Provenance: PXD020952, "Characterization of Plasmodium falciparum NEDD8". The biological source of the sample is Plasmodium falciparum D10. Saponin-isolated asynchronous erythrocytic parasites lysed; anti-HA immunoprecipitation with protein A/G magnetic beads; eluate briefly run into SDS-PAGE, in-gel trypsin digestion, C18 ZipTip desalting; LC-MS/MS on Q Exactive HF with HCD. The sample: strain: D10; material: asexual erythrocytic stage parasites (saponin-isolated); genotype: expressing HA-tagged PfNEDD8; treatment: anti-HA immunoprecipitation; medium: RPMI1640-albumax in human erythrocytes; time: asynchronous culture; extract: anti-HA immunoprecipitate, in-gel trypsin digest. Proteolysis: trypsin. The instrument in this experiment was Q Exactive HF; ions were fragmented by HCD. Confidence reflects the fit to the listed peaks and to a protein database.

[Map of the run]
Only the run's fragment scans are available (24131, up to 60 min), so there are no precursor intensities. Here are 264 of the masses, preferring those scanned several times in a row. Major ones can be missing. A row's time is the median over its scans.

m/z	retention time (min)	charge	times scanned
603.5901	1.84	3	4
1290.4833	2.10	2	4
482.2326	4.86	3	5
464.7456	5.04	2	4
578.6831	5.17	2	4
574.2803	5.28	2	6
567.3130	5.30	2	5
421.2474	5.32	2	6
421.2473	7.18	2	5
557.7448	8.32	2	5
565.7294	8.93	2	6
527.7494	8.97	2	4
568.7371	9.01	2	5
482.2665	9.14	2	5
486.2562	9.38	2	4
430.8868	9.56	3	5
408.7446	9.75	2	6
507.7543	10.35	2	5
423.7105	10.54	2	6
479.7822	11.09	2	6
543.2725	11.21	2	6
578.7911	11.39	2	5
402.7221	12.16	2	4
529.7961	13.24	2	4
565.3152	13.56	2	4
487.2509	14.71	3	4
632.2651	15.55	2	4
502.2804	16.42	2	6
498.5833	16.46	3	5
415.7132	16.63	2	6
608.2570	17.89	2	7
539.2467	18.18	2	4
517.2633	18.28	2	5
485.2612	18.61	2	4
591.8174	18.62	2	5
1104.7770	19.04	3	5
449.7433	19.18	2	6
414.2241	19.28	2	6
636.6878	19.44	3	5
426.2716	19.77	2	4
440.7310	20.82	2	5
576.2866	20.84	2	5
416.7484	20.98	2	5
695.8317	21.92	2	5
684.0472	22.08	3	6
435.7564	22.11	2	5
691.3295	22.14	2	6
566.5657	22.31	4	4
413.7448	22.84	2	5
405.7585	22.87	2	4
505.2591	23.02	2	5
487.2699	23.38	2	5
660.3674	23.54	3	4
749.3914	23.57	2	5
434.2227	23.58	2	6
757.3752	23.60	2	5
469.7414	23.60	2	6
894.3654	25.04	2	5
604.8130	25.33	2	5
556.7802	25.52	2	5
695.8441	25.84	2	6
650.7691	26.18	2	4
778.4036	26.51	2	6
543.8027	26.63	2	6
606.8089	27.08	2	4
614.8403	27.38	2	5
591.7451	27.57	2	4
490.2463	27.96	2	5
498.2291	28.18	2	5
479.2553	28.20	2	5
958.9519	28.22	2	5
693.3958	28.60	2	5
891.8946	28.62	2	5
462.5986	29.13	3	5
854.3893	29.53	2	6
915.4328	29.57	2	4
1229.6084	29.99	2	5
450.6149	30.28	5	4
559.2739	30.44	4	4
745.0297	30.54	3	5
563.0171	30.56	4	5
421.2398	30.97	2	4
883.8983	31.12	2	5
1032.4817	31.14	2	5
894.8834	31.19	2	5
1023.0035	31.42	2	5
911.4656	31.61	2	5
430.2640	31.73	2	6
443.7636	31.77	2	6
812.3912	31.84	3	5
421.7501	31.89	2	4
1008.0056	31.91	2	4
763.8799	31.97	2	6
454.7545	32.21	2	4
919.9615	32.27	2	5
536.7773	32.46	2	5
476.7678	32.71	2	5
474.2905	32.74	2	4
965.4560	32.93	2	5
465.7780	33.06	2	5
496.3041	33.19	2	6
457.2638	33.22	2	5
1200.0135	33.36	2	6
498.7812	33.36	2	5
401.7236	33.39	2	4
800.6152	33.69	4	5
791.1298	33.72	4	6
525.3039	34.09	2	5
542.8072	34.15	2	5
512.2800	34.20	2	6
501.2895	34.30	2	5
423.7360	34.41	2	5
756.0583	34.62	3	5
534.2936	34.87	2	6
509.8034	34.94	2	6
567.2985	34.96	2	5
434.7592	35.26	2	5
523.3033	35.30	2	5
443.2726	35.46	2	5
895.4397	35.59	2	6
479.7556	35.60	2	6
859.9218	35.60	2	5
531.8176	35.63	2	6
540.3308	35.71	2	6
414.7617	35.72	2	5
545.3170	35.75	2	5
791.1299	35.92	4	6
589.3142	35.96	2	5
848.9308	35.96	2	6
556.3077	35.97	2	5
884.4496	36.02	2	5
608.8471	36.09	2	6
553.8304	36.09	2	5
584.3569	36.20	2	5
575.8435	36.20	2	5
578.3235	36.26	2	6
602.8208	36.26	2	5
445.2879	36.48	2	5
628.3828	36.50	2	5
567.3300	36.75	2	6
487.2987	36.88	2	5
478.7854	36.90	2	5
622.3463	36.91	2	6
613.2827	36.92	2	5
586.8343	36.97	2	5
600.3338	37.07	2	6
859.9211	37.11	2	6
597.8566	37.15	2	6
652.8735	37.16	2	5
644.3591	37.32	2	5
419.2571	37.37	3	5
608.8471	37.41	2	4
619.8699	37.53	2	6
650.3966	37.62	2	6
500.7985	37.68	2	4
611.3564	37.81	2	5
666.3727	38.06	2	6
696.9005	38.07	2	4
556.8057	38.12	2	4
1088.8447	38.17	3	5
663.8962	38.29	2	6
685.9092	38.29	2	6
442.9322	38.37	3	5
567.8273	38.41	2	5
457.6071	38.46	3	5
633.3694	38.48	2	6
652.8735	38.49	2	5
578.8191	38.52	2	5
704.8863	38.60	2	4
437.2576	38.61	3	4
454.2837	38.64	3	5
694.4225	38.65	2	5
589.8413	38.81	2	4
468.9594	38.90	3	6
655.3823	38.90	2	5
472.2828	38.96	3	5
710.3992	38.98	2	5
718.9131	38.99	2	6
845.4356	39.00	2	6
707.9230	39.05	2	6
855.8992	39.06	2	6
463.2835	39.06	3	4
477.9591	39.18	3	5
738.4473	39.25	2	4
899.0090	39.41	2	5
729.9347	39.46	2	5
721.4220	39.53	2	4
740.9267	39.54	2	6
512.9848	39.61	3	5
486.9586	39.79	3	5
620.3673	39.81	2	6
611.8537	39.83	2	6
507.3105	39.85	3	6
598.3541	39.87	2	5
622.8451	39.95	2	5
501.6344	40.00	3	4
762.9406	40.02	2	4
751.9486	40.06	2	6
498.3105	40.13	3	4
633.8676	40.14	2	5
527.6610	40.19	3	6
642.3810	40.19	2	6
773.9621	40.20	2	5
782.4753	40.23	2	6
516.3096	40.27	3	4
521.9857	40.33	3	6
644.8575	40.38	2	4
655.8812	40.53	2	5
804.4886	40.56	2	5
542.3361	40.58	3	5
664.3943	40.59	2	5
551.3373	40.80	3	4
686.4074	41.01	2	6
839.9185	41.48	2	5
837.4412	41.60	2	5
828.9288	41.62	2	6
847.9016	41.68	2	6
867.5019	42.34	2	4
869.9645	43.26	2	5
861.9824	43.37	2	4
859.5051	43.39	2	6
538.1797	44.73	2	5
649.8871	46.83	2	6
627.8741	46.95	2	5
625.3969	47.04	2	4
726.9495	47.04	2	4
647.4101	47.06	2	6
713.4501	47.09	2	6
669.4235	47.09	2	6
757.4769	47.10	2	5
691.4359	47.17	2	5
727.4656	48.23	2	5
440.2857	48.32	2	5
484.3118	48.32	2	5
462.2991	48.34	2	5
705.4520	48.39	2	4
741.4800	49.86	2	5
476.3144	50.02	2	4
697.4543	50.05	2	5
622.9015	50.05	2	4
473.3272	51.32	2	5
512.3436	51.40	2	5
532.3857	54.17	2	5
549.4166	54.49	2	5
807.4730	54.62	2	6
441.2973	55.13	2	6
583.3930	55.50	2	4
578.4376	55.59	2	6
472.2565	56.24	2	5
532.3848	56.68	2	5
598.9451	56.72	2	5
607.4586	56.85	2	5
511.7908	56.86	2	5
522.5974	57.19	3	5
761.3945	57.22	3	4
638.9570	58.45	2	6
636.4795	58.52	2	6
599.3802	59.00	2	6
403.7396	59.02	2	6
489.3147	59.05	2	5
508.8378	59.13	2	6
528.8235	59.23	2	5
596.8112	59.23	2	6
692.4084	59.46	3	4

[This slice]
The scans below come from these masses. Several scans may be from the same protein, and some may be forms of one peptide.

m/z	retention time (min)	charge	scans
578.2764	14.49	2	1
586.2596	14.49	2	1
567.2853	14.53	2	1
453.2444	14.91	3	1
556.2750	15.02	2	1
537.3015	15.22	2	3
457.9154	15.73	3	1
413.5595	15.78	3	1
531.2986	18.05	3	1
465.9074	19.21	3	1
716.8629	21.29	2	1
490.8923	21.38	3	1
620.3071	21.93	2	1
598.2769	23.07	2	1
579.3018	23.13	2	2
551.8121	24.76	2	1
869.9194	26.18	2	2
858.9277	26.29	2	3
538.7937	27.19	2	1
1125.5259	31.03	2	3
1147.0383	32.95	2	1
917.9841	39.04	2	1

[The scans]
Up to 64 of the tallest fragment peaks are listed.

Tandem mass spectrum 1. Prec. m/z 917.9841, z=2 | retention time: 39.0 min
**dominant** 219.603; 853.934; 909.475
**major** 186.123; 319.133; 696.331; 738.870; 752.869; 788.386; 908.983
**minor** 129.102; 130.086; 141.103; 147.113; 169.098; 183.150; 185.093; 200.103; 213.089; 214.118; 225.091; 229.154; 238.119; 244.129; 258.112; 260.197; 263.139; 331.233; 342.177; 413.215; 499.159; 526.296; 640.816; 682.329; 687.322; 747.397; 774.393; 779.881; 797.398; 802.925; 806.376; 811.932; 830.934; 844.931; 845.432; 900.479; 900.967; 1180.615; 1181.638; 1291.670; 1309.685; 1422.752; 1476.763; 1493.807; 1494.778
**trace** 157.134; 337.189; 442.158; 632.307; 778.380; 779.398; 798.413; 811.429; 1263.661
Top hit: NVQALEIELQSQLALK plus a calcium ion in place of two protons (+37.947 Da), site not determined
How sure: very likely
Assignments:
mz,ion
909.475,prec-NH3++
186.123,a2+
908.983,prec-H2O++
342.177,b3+
214.118,b2+
147.113,y1+
413.215,b4+
129.102,y1-H2O+
1180.615,y10+
130.086,y1-NH3+
1291.670,y11-H2O+
811.932,y14++ M+1
260.197,y2+
526.296,b5+
1422.752,y12+
331.233,y3+
1476.763,y13-NH3+
747.397,y13++
811.429,y14++

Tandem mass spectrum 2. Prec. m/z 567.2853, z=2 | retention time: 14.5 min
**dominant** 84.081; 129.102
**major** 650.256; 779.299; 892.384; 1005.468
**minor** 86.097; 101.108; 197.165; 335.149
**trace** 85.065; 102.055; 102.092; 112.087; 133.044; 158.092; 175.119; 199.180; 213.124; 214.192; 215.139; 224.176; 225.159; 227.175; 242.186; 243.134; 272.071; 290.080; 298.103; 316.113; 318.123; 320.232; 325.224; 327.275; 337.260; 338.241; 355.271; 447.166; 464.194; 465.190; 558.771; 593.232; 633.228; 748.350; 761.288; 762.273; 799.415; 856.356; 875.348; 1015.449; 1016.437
Top hit: KLLEGEEC(+57.02)R
How sure: near certain
Assignments:
mz,ion
84.081,imm(K-NH3)
892.384,y7+
1005.468,y8+
650.256,y5+
779.299,y6+
335.149,y2+
101.108,a1+
86.097,imm(L/I)
175.119,y1+
224.176,b2-H2O+
242.186,b2+
337.260,b3-H2O+
318.123,y2-NH3+
225.159,b2-NH3+
464.194,y3+
761.288,y6-H2O+
214.192,a2+
355.271,b3+
199.180,int LL-CO
158.092,y1-NH3+
875.348,y7-NH3+
215.139,int LE-CO
327.275,a3+
227.175,int LL
112.087,imm(R-NH3)
762.273,y6-NH3+
633.228,y5-NH3+
558.771,prec-NH3++
593.232,y4+
243.134,int LE
316.113,int EGE
338.241,b3-NH3+
799.415,b7+
272.071,int EC(+57.02)-H2O
133.044,imm(C(cam))
447.166,y3-NH3+
102.055,imm(E)
298.103,int EGE-H2O
290.080,int EC(+57.02)

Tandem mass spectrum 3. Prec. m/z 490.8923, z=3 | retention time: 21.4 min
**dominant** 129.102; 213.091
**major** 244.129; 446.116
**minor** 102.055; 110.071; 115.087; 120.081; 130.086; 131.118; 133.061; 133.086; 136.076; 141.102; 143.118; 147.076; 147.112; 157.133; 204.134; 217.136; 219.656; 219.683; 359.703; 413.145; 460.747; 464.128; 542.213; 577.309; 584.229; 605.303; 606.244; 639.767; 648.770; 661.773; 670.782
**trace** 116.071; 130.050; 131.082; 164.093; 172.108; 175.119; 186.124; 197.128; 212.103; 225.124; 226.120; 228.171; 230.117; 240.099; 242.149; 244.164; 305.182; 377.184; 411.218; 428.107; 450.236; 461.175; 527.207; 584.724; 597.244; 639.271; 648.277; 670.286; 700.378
Top hit: IQEEGTEVELTGK, carrying a calcium ion in place of two protons (+37.947 Da) at an undetermined site
How sure: toss-up
Assignments:
mz,ion
129.102,y1-H2O+
147.112,y1+
670.782,y12-NH3++
130.086,y1-NH3+
204.134,y2+
102.055,imm(E)
305.182,y3+
186.124,y2-H2O+
242.149,b2+
225.124,b2-NH3+
670.286,y12-H2O++

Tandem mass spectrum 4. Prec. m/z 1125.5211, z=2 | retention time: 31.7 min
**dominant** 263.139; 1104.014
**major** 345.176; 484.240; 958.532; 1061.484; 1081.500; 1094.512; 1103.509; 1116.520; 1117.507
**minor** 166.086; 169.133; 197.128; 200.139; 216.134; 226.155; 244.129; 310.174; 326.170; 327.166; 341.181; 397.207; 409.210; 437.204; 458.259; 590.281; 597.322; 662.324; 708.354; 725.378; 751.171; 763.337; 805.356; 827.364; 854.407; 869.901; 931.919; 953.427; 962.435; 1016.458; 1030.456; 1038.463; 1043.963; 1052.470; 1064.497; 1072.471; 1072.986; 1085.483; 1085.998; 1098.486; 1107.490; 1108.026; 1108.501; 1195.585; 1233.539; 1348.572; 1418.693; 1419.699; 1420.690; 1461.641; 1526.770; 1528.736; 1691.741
Top hit: SKELTTEIDNNIEQISSYK with a calcium ion in place of two protons (+37.947 Da) (unlocalised)
How sure: very likely
Assignments:
mz,ion
1116.520,prec-H2O++
484.240,y4+
345.176,b3+
827.364,b14++
216.134,b2+
327.166,b3-H2O+
1052.470,b18++
397.207,y3+
1348.572,y11+
597.322,y5+
310.174,y2+
725.378,y6+
458.259,b4+
953.427,y16++
708.354,y6-NH3+
1043.963,b18-NH3++
1195.585,y10+
1461.641,y12+
962.435,b17-NH3++
1691.741,y14+
763.337,b13++

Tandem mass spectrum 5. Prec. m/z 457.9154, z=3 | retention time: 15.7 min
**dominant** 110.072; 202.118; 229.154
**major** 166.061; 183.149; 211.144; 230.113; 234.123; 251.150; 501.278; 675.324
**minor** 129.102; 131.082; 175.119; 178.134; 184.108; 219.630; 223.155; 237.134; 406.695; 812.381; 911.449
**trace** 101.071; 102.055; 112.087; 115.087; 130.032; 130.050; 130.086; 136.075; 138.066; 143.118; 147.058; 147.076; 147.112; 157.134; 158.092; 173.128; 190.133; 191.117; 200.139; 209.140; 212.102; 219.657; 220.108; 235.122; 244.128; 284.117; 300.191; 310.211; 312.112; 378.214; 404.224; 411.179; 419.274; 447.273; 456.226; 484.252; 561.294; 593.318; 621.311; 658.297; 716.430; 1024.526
Top hit: LHPIVHC(+71.04)PTQR
How sure: very likely
Assignments:
mz,ion
110.072,imm(H)
251.150,b2+
501.278,y4+
675.324,y5+
812.381,y6+
223.155,a2+
911.449,y7+
175.119,y1+
406.695,y6++
456.226,y7++
101.071,imm(Q)
561.294,y9++
447.273,int HPIV
484.252,y4-NH3+
310.211,int PIV
411.179,int VHC(+71.04)
158.092,y1-NH3+
621.311,y10-NH3++
112.087,imm(R-NH3)
658.297,y5-NH3+
1024.526,y8+
404.224,y3+

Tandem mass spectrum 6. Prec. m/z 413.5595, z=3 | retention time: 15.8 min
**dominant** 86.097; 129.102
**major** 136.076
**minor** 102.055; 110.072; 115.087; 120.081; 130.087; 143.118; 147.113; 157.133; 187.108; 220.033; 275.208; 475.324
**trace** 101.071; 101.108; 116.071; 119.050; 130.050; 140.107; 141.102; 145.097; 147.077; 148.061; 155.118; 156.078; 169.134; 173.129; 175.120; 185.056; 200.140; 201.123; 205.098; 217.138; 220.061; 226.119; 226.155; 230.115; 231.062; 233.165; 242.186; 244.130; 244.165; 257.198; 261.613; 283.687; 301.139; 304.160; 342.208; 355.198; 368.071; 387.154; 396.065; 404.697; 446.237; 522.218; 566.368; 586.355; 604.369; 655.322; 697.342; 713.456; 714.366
Top hit: YKDDLESIKK
How sure: near certain
Assignments:
mz,ion
129.102,y1-H2O+
86.097,imm(L/I)
136.076,imm(Y)
102.055,imm(E)
275.208,y2+
147.113,y1+
475.324,y4+
130.087,y1-NH3+
522.218,b4+
604.369,y5+
586.355,y5-H2O+
257.198,y2-H2O+
261.613,b4++
101.108,imm(K)

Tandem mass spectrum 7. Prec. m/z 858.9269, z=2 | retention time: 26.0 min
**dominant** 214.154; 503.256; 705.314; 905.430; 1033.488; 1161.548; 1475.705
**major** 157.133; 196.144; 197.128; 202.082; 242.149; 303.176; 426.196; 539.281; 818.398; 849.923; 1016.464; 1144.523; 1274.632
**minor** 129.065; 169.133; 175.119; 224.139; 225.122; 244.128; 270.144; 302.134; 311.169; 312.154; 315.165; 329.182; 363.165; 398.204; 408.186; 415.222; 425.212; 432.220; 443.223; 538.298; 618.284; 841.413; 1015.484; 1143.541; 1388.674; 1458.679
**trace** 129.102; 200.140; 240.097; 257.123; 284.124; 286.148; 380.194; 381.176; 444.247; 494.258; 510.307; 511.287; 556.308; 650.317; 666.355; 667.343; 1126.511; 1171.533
Top hit: QISNLQQSISDAEQR
How sure: near certain
Assignments:
mz,ion
905.430,y8+
503.256,y4+
214.154,a2+
1475.705,y13+
705.314,y6+
1161.548,y10+
1033.488,y9+
303.176,y2+
539.281,b5-NH3+
202.082,int SN
426.196,b4-NH3+
1144.523,y10-NH3+
818.398,y7+
1016.464,y9-NH3+
242.149,b2+
849.923,prec-H2O++
1274.632,y11+
175.119,y1+
315.165,int ISN
1388.674,y12+
618.284,y5+
425.212,b4-H2O+
224.139,b2-H2O+
1143.541,y10-H2O+
311.169,b3-H2O+
443.223,b4+
312.154,b3-NH3+
1015.484,y9-H2O+
225.122,b2-NH3+
1458.679,y13-NH3+
538.298,b5-H2O+
432.220,y3+
329.182,b3+
286.148,y2-NH3+
556.308,b5+
667.343,b6-NH3+
666.355,b6-H2O+
257.123,int QQ

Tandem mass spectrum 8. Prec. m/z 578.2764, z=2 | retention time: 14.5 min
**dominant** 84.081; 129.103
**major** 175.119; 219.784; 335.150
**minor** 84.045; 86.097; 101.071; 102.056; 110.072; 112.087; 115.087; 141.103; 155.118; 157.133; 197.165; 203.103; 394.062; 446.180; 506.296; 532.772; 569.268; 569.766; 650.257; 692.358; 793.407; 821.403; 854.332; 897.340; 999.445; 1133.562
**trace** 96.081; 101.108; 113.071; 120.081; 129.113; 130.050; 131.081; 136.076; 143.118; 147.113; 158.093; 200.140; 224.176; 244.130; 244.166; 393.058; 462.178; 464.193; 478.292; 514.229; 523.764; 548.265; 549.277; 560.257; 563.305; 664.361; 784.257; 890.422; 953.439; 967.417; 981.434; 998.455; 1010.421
Compared with scan 2, the neutral mass is about 21.98 Da heavier. The peaks in common include scan 2's y1+, y2+, y3+ and y5+. Moved by the same mass: that scan's b7+ to 821.403.
Top hit: KLLEGEEC(+57.02)R with a sodium ion in place of a proton (+21.982 Da) (unlocalised)
How sure: very likely
Assignments:
mz,ion
84.081,imm(K-NH3)
335.150,y2+
175.119,y1+
569.766,prec-NH3++
821.403,b7+
569.268,prec-H2O++
112.087,imm(R-NH3)
86.097,imm(L/I)
84.045,imm(E-H2O)
446.180,y3-H2O+
897.340,y7-NH3+
650.257,y5+
793.407,a7+
692.358,b6+
506.296,b4+
102.056,imm(E)
464.193,y3+
1010.421,y8-NH3+
514.229,y8++
664.361,a6+
158.093,y1-NH3+
784.257,y6-NH3+
101.108,a1+
953.439,a8+
981.434,b8+
224.176,b2-H2O+
129.113,imm(R)

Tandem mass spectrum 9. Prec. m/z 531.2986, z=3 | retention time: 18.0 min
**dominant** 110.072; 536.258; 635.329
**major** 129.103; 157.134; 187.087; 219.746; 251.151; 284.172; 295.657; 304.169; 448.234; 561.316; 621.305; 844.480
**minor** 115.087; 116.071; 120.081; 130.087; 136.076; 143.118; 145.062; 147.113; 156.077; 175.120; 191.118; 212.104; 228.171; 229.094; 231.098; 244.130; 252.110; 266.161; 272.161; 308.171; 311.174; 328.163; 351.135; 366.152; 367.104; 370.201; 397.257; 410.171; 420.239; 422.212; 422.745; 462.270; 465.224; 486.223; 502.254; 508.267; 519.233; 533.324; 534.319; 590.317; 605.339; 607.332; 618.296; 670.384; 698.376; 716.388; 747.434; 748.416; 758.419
Top hit: VAHNNVLPNVHLHK
How sure: near certain
Assignments:
mz,ion
536.258,b5+
110.072,imm(H)
635.329,b6+
844.480,y7+
129.103,y1-H2O+
561.316,int PNVHL
448.234,int PNVH
284.172,y2+
266.161,y2-H2O+
534.319,y4+
465.224,int HNNV
607.332,a6+
748.416,b7+
308.171,b3+
366.152,int HNN
618.296,b6-NH3+
143.118,a2+
147.113,y1+
130.087,y1-NH3+
698.376,int PNVHLH
519.233,b5-NH3+
422.745,y7++
508.267,a5+
328.163,int NNV
311.174,int PNV
397.257,y3+
422.212,b4+
747.434,y6+

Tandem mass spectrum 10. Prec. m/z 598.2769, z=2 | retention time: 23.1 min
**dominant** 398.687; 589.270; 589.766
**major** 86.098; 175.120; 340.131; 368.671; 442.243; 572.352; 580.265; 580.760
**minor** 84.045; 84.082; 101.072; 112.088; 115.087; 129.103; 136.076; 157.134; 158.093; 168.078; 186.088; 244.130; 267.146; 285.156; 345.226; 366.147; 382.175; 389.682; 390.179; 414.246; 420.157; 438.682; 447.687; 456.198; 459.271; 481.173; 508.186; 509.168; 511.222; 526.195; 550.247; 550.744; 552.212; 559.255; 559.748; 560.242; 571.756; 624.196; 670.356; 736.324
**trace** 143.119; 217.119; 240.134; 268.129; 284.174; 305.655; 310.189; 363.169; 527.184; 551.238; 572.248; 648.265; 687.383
Top hit: QGVDADINGLR, carrying a potassium ion in place of a proton (+37.956 Da) at an undetermined site
How sure: very likely
Assignments:
mz,ion
589.766,prec-NH3++
589.270,prec-H2O++
175.120,y1+
572.352,y5+
86.098,imm(L/I)
442.243,y4-NH3+
447.687,y8-NH3++
670.356,y6-NH3+
168.078,b2-H2O+
112.088,imm(R-NH3)
84.045,imm(Q-NH3)
101.072,a1+
186.088,b2+
624.196,b6+
459.271,y4+
456.198,y8++
158.093,a2+
345.226,y3+
285.156,b3+
509.168,b5+
267.146,b3-H2O+
268.129,b3-NH3+
687.383,y6+

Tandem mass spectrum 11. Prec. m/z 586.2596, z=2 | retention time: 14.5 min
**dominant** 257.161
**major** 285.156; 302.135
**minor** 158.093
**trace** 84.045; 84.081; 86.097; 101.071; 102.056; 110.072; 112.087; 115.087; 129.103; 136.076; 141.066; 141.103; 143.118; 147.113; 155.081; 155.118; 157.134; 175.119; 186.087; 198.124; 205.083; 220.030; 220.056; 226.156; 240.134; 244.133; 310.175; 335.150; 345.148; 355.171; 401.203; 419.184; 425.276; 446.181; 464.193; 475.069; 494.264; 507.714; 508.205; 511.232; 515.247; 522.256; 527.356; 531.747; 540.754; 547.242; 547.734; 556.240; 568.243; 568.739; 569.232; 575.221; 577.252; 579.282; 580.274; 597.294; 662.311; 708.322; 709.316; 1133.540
Relative to scan 2, this peptide measures about 37.95 Da heavier. The peaks in common include that scan's y1+, y2+ and y3+.
Top hit: KLLEGEEC(+57.02)R, carrying a calcium ion in place of two protons (+37.947 Da) at an undetermined site
How sure: very likely
Assignments:
mz,ion
158.093,y1-NH3+
446.181,y3-H2O+
84.081,imm(K-NH3)
577.252,prec-H2O++
175.119,y1+
579.282,b5+
86.097,imm(L/I)
708.322,b6+
112.087,imm(R-NH3)
335.150,y2+
84.045,imm(E-H2O)
464.193,y3+
494.264,a4+
419.184,b7++
102.056,imm(E)
522.256,b4+
575.221,y4-H2O+

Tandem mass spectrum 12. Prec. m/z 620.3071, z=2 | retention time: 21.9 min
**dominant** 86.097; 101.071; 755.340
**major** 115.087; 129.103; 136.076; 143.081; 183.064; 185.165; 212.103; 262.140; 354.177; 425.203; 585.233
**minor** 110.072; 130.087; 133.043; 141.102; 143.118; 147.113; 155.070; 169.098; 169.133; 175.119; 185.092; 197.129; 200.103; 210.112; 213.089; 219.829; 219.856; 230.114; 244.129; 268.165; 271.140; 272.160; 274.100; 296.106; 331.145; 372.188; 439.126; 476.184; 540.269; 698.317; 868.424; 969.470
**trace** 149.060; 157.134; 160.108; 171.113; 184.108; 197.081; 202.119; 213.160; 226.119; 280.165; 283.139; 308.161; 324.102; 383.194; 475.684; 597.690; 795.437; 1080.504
Top hit: AAQTIGIC(+57.02)YDK
How sure: near certain
Assignments:
mz,ion
101.071,imm(Q)
86.097,imm(L/I)
755.340,y6+
585.233,y4+
115.087,a2+
143.081,b2+
212.103,int QT-H2O
129.103,y1-H2O+
136.076,imm(Y)
262.140,y2+
425.203,y3+
354.177,b4-H2O+
868.424,y7+
331.145,int GIC(+57.02)
439.126,int C(+57.02)YD
969.470,y8+
133.043,imm(C(cam))
147.113,y1+
271.140,b3+
143.118,int IG-CO
296.106,int C(+57.02)Y-CO
372.188,b4+
230.114,int QT
200.103,int AQ
130.087,y1-NH3+
244.129,y2-H2O+
698.317,y5+
272.160,int TIG
324.102,int C(+57.02)Y
171.113,int IG
1080.504,y9-NH3+
202.119,int QT-CO

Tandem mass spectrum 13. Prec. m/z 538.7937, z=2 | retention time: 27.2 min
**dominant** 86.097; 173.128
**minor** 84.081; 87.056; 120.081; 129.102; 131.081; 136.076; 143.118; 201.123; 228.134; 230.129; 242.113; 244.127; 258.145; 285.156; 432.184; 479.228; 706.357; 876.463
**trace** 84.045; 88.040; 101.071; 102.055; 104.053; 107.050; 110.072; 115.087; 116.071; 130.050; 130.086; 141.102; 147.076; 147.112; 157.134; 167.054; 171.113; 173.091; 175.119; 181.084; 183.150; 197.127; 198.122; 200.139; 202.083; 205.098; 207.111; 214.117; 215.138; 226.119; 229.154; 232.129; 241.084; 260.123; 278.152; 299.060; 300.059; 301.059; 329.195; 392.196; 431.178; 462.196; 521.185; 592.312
Top hit: SLGINISNMK
How sure: near certain
Assignments:
mz,ion
173.128,a2+
86.097,imm(L/I)
201.123,b2+
479.228,y4+
143.118,int LG-CO
258.145,b3+
84.081,imm(K-NH3)
876.463,y8+
129.102,y1-H2O+
706.357,y6+
87.056,imm(N)
285.156,int GIN
228.134,int IN
171.113,int LG
147.112,y1+
392.196,y3+
200.139,int IN-CO
278.152,y2+
592.312,y5+
130.086,y1-NH3+
202.083,int SN
104.053,imm(M)
462.196,y4-NH3+

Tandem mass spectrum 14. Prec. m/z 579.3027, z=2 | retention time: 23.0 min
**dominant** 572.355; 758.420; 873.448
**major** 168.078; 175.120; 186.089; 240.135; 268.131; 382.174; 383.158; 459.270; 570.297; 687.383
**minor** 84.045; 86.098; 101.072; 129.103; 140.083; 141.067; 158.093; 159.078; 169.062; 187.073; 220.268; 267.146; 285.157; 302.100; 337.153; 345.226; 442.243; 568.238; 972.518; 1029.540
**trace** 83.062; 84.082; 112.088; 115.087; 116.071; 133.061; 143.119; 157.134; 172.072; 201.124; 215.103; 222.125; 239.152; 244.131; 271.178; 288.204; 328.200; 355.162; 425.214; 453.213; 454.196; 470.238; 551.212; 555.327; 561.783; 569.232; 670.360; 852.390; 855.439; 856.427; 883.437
Relative to scan 10, this peptide measures about 37.95 Da lighter. Shared peaks include scan 10's b2+, b3+, y1+, y3+, y4+, y5+ and y6+.
Top hit: QGVDADINGLR
How sure: near certain
Assignments:
mz,ion
572.355,y5+
873.448,y8+
758.420,y7+
168.078,b2-H2O+
687.383,y6+
459.270,y4+
570.297,prec-H2O++
383.158,b4-NH3+
268.131,b3-NH3+
175.120,y1+
186.089,b2+
382.174,b4-H2O+
86.098,imm(L/I)
84.045,imm(Q-NH3)
972.518,y9+
285.157,b3+
101.072,a1+
158.093,a2+
345.226,y3+
1029.540,y10+
267.146,b3-H2O+
302.100,int DAD
169.062,b2-NH3+
568.238,b6-H2O+
442.243,y4-NH3+
187.073,int DA
159.078,int DA-CO
215.103,int VD
454.196,b5-NH3+
555.327,y5-NH3+
856.427,y8-NH3+
453.213,b5-H2O+
855.439,y8-H2O+
670.360,y6-NH3+
328.200,y3-NH3+
288.204,y2+
112.088,imm(R-NH3)
852.390,b9-H2O+
271.178,y2-NH3+
172.072,int NG

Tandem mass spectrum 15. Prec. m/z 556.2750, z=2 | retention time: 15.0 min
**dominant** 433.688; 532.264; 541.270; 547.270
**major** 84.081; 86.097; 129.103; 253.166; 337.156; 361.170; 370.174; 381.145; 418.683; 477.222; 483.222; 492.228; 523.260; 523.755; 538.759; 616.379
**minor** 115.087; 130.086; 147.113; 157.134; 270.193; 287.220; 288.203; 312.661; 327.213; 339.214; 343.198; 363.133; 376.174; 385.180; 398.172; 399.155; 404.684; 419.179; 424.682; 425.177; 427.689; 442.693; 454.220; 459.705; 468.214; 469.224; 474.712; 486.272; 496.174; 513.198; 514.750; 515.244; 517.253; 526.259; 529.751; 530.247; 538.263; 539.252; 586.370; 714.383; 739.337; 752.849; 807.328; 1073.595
Top hit: no confident match

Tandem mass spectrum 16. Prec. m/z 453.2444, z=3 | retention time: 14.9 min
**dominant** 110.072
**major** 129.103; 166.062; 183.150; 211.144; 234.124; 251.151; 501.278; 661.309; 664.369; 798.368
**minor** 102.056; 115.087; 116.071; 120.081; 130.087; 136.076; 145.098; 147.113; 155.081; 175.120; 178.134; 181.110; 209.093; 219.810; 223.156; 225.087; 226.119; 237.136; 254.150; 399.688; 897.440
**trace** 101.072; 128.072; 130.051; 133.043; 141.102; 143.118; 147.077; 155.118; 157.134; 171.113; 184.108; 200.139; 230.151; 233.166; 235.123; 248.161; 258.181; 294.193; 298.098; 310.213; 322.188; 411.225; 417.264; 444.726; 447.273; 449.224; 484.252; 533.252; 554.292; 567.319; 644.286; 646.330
Against scan 5, the neutral mass is about 14.01 Da lighter. Recurring here: scan 5's b2+, y1+ and y4+. Shifted by that mass, divided by the ion's charge: that scan's y5+ to 661.309, y6+ to 798.368, y6++ to 399.688, y7+ to 897.440, y7++ to 449.224.
Top hit: LHPIVHC(+57.02)PTQR
How sure: near certain
Assignments:
mz,ion
110.072,imm(H)
251.151,b2+
501.278,y4+
661.309,y5+
798.368,y6+
223.156,a2+
175.120,y1+
897.440,y7+
399.688,y6++
447.273,int HPIV
449.224,y7++
554.292,y9++
101.072,imm(Q)
310.213,int PIV
133.043,imm(C(cam))
484.252,y4-NH3+
644.286,y5-NH3+

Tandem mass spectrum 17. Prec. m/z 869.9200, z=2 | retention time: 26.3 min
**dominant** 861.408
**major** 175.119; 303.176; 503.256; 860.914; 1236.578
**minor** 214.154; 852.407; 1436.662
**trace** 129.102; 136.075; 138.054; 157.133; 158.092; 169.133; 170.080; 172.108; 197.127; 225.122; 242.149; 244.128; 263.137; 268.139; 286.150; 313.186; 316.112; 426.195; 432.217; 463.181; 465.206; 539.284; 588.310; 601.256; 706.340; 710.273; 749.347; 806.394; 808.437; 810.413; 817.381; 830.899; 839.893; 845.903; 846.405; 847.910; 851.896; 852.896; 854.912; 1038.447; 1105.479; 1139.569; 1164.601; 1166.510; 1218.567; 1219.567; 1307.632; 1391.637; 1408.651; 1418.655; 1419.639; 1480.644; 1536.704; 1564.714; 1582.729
Top hit: no peptide assigned

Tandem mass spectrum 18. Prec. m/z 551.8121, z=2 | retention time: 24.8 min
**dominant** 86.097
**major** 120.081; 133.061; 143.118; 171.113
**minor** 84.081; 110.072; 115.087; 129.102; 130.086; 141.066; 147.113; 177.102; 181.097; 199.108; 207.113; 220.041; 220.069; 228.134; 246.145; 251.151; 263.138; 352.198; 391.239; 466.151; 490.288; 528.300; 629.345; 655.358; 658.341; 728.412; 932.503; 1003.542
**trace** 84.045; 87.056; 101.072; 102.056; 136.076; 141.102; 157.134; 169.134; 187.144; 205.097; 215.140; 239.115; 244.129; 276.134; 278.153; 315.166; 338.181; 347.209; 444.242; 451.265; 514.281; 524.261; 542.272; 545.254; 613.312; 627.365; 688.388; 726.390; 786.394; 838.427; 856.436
Top hit: VAGFVTHLMK
How sure: very likely
Assignments:
mz,ion
86.097,imm(L/I)
143.118,a2+
171.113,b2+
120.081,imm(F)
629.345,y5+
84.081,imm(K-NH3)
932.503,y8+
129.102,y1-H2O+
228.134,b3+
728.412,y6+
352.198,int THL
110.072,imm(H)
177.102,int GF-CO
147.113,y1+
528.300,y4+
391.239,y3+
130.086,y1-NH3+
1003.542,y9+
251.151,int HL
338.181,int VTH
205.097,int GF
278.153,y2+
239.115,int TH
451.265,int VTHL
276.134,int AGF

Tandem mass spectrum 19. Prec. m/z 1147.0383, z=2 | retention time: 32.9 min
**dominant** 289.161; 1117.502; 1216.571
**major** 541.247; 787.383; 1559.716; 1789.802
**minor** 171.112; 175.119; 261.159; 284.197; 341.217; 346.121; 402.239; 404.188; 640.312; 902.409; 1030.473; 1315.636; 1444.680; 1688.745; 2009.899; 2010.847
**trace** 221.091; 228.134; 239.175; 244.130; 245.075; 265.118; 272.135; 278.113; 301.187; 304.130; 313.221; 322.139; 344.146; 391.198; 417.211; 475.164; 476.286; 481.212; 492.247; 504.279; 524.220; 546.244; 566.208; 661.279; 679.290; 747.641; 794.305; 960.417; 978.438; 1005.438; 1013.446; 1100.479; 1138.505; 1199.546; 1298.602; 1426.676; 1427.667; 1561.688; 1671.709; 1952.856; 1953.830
Top hit: GILGYTEDEVVSQDFVHDNR
How sure: near certain
Assignments:
mz,ion
1117.502,y9+
289.161,y2+
1216.571,y10+
787.383,y6+
541.247,y4+
1789.802,y15+
1559.716,y13+
1315.636,y11+
902.409,y7+
1444.680,y12+
1688.745,y14+
404.188,y3+
171.112,b2+
640.312,y5+
1030.473,y8+
2009.899,y17+
346.121,int TED
175.119,y1+
341.217,b4+
284.197,b3+
476.286,a5+
272.135,y2-NH3+
524.220,y4-NH3+
322.139,int GYT
1199.546,y10-NH3+
1952.856,y16+
1013.446,y8-NH3+
1100.479,y9-NH3+
265.118,int YT
313.221,a4+
1671.709,y14-NH3+
475.164,int TEDE
344.146,int DEV
304.130,int GYT-H2O
245.075,int ED
1427.667,y12-NH3+
1298.602,y11-NH3+
221.091,int GY
504.279,b5+
1005.438,y17++
1426.676,y12-H2O+
978.438,b9+

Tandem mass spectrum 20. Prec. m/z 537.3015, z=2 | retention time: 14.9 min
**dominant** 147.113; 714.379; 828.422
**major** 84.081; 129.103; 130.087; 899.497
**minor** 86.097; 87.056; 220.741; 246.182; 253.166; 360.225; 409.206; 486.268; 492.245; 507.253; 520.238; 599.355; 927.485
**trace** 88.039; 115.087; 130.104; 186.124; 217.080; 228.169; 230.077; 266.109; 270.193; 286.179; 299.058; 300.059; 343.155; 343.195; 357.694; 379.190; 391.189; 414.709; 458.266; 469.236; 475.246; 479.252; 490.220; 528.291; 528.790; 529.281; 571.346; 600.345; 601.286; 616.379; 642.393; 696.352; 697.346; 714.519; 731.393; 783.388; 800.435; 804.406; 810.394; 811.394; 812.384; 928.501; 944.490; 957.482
Top hit: LRSEIDNVK
How sure: near certain
Assignments:
mz,ion
828.422,b7+
714.379,b6+
147.113,y1+
130.087,y1-NH3+
129.103,y1-H2O+
84.081,imm(K-NH3)
899.497,a8+
86.097,imm(L/I)
486.268,b4+
87.056,imm(N)
253.166,b2-NH3+
246.182,y2+
360.225,y3+
927.485,b8+
599.355,b5+
811.394,b7-NH3+
230.077,int DN
528.790,prec-NH3++
270.193,b2+
357.694,b6++
804.406,y7+
343.195,y3-NH3+
88.039,imm(D)
130.104,y1-H2O+ M+1
228.169,y2-H2O+
697.346,b6-NH3+

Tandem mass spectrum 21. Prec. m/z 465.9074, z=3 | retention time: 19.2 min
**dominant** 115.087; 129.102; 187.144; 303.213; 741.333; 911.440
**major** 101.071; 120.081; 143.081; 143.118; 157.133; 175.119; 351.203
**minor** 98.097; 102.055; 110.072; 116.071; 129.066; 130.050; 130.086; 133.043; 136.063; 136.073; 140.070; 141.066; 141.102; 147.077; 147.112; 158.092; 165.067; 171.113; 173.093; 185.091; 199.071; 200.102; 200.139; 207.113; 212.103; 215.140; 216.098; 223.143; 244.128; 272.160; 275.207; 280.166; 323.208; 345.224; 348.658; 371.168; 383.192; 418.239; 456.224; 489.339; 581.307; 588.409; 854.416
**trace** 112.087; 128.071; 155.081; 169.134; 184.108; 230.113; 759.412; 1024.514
Relative to scan 12, this peptide measures about 156.10 Da heavier. Recurring here: that scan's b2+. Moved by the same mass: scan 12's y1+ to 303.213 (y2+ here), y2+ to 418.239 (y3+ here), y3+ to 581.307 (y4+ here), y4+ to 741.333 (y5+ here), y5+ to 854.416 (y6+ here).
Top hit: AAQTIGIC(+57.02)YDKR
How sure: near certain
Assignments:
mz,ion
303.213,y2+
115.087,a2+
741.333,y5+
911.440,y7+
175.119,y1+
101.071,imm(Q)
143.081,b2+
456.224,y7++
581.307,y4+
371.168,y5++
136.073,imm(Y)
133.043,imm(C(cam))
158.092,y1-NH3+
272.160,int TIG
418.239,y3+
854.416,y6+
112.087,imm(R-NH3)
1024.514,y8+

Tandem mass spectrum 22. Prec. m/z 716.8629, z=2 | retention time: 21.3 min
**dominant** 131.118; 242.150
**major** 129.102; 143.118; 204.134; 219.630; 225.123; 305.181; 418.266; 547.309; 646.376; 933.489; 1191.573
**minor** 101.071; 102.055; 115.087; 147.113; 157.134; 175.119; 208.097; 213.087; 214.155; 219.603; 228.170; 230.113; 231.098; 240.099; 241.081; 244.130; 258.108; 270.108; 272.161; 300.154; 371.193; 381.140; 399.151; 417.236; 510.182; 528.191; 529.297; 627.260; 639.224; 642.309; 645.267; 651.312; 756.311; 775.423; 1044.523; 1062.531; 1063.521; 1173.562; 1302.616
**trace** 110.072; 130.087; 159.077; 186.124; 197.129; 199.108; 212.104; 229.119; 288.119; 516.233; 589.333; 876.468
Top hit: IQEEGTEVELTGK
How sure: near certain
Assignments:
mz,ion
242.150,b2+
305.181,y3+
1191.573,y11+
225.123,b2-NH3+
547.309,y5+
418.266,y4+
933.489,y9+
204.134,y2+
646.376,y6+
129.102,y1-H2O+
1062.531,y10+
258.108,int QE
651.312,y12-H2O++
147.113,y1+
371.193,b3+
775.423,y7+
272.161,int LTG
1173.562,y11-H2O+
213.087,int TE-H2O
240.099,int QE-H2O
101.071,imm(Q)
529.297,y5-H2O+
102.055,imm(E)
270.108,int EGT-H2O
1044.523,y10-H2O+
1302.616,y12-NH3+
231.098,int TE
214.155,a2+
230.113,int QE-CO
229.119,int EV
288.119,int EGT
130.087,y1-NH3+
186.124,y2-H2O+
876.468,y8+
159.077,int GT

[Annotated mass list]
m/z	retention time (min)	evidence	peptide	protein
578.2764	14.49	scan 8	KLLEGEEC(+57.02)R + a sodium ion in place of a proton (+21.982 Da) (site open)	-
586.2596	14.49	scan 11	KLLEGEEC(+57.02)R, carrying a calcium ion in place of two protons (+37.947 Da) at an undetermined site	-
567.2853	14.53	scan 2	KLLEGEEC(+57.02)R	-
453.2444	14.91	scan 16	LHPIVHC(+57.02)PTQR	60S ribosomal protein L13 (Q8IAX6)
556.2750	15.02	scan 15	not assigned	-
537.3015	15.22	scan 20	LRSEIDNVK	-
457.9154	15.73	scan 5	LHPIVHC(+71.04)PTQR	60S ribosomal protein L13 (Q8IAX6)
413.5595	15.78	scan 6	YKDDLESIKK	MSP1
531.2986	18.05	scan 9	VAHNNVLPNVHLHK	60S ribosomal protein L13 (Q8IAX6)
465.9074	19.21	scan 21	AAQTIGIC(+57.02)YDKR	60S ribosomal protein L13 (Q8IAX6)
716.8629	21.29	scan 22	IQEEGTEVELTGK	A2M of Bos taurus, a contaminant
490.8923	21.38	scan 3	IQEEGTEVELTGK + a calcium ion in place of two protons (+37.947 Da) (site open) (only a guess)	A2M of Bos taurus, a contaminant, if the peptide is right
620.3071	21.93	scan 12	AAQTIGIC(+57.02)YDK	60S ribosomal protein L13 (Q8IAX6)
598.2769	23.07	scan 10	QGVDADINGLR with a potassium ion in place of a proton (+37.956 Da); the site is not settled	-
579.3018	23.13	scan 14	QGVDADINGLR	-
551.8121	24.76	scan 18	VAGFVTHLMK	40S ribosomal protein S17, putative (Q8I502)
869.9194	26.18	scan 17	not assigned	-
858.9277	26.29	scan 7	QISNLQQSISDAEQR	-
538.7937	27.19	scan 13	SLGINISNMK	40S ribosomal protein S17, putative (Q8I502)
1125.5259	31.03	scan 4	SKELTTEIDNNIEQISSYK plus a calcium ion in place of two protons (+37.947 Da), site not determined	-
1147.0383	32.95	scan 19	GILGYTEDEVVSQDFVHDNR	Glyceraldehyde-3-phosphate dehydrogenase (Q8T6B1)
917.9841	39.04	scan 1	NVQALEIELQSQLALK, carrying a calcium ion in place of two protons (+37.947 Da) at an undetermined site	-

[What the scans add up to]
- Scans 5, 9, 12, 16 and 21: 4 peptides of 60S ribosomal protein L13 (PF3D7_0814000, Q8IAX6). These scans cover residues 2-15, 53-63 and 88-99 of its 215 residues.
- Scans 13 and 18: 2 peptides of 40S ribosomal protein S17, putative (PF3D7_1242700, Q8I502). These scans cover residues 50-59 and 108-117 of its 137 residues.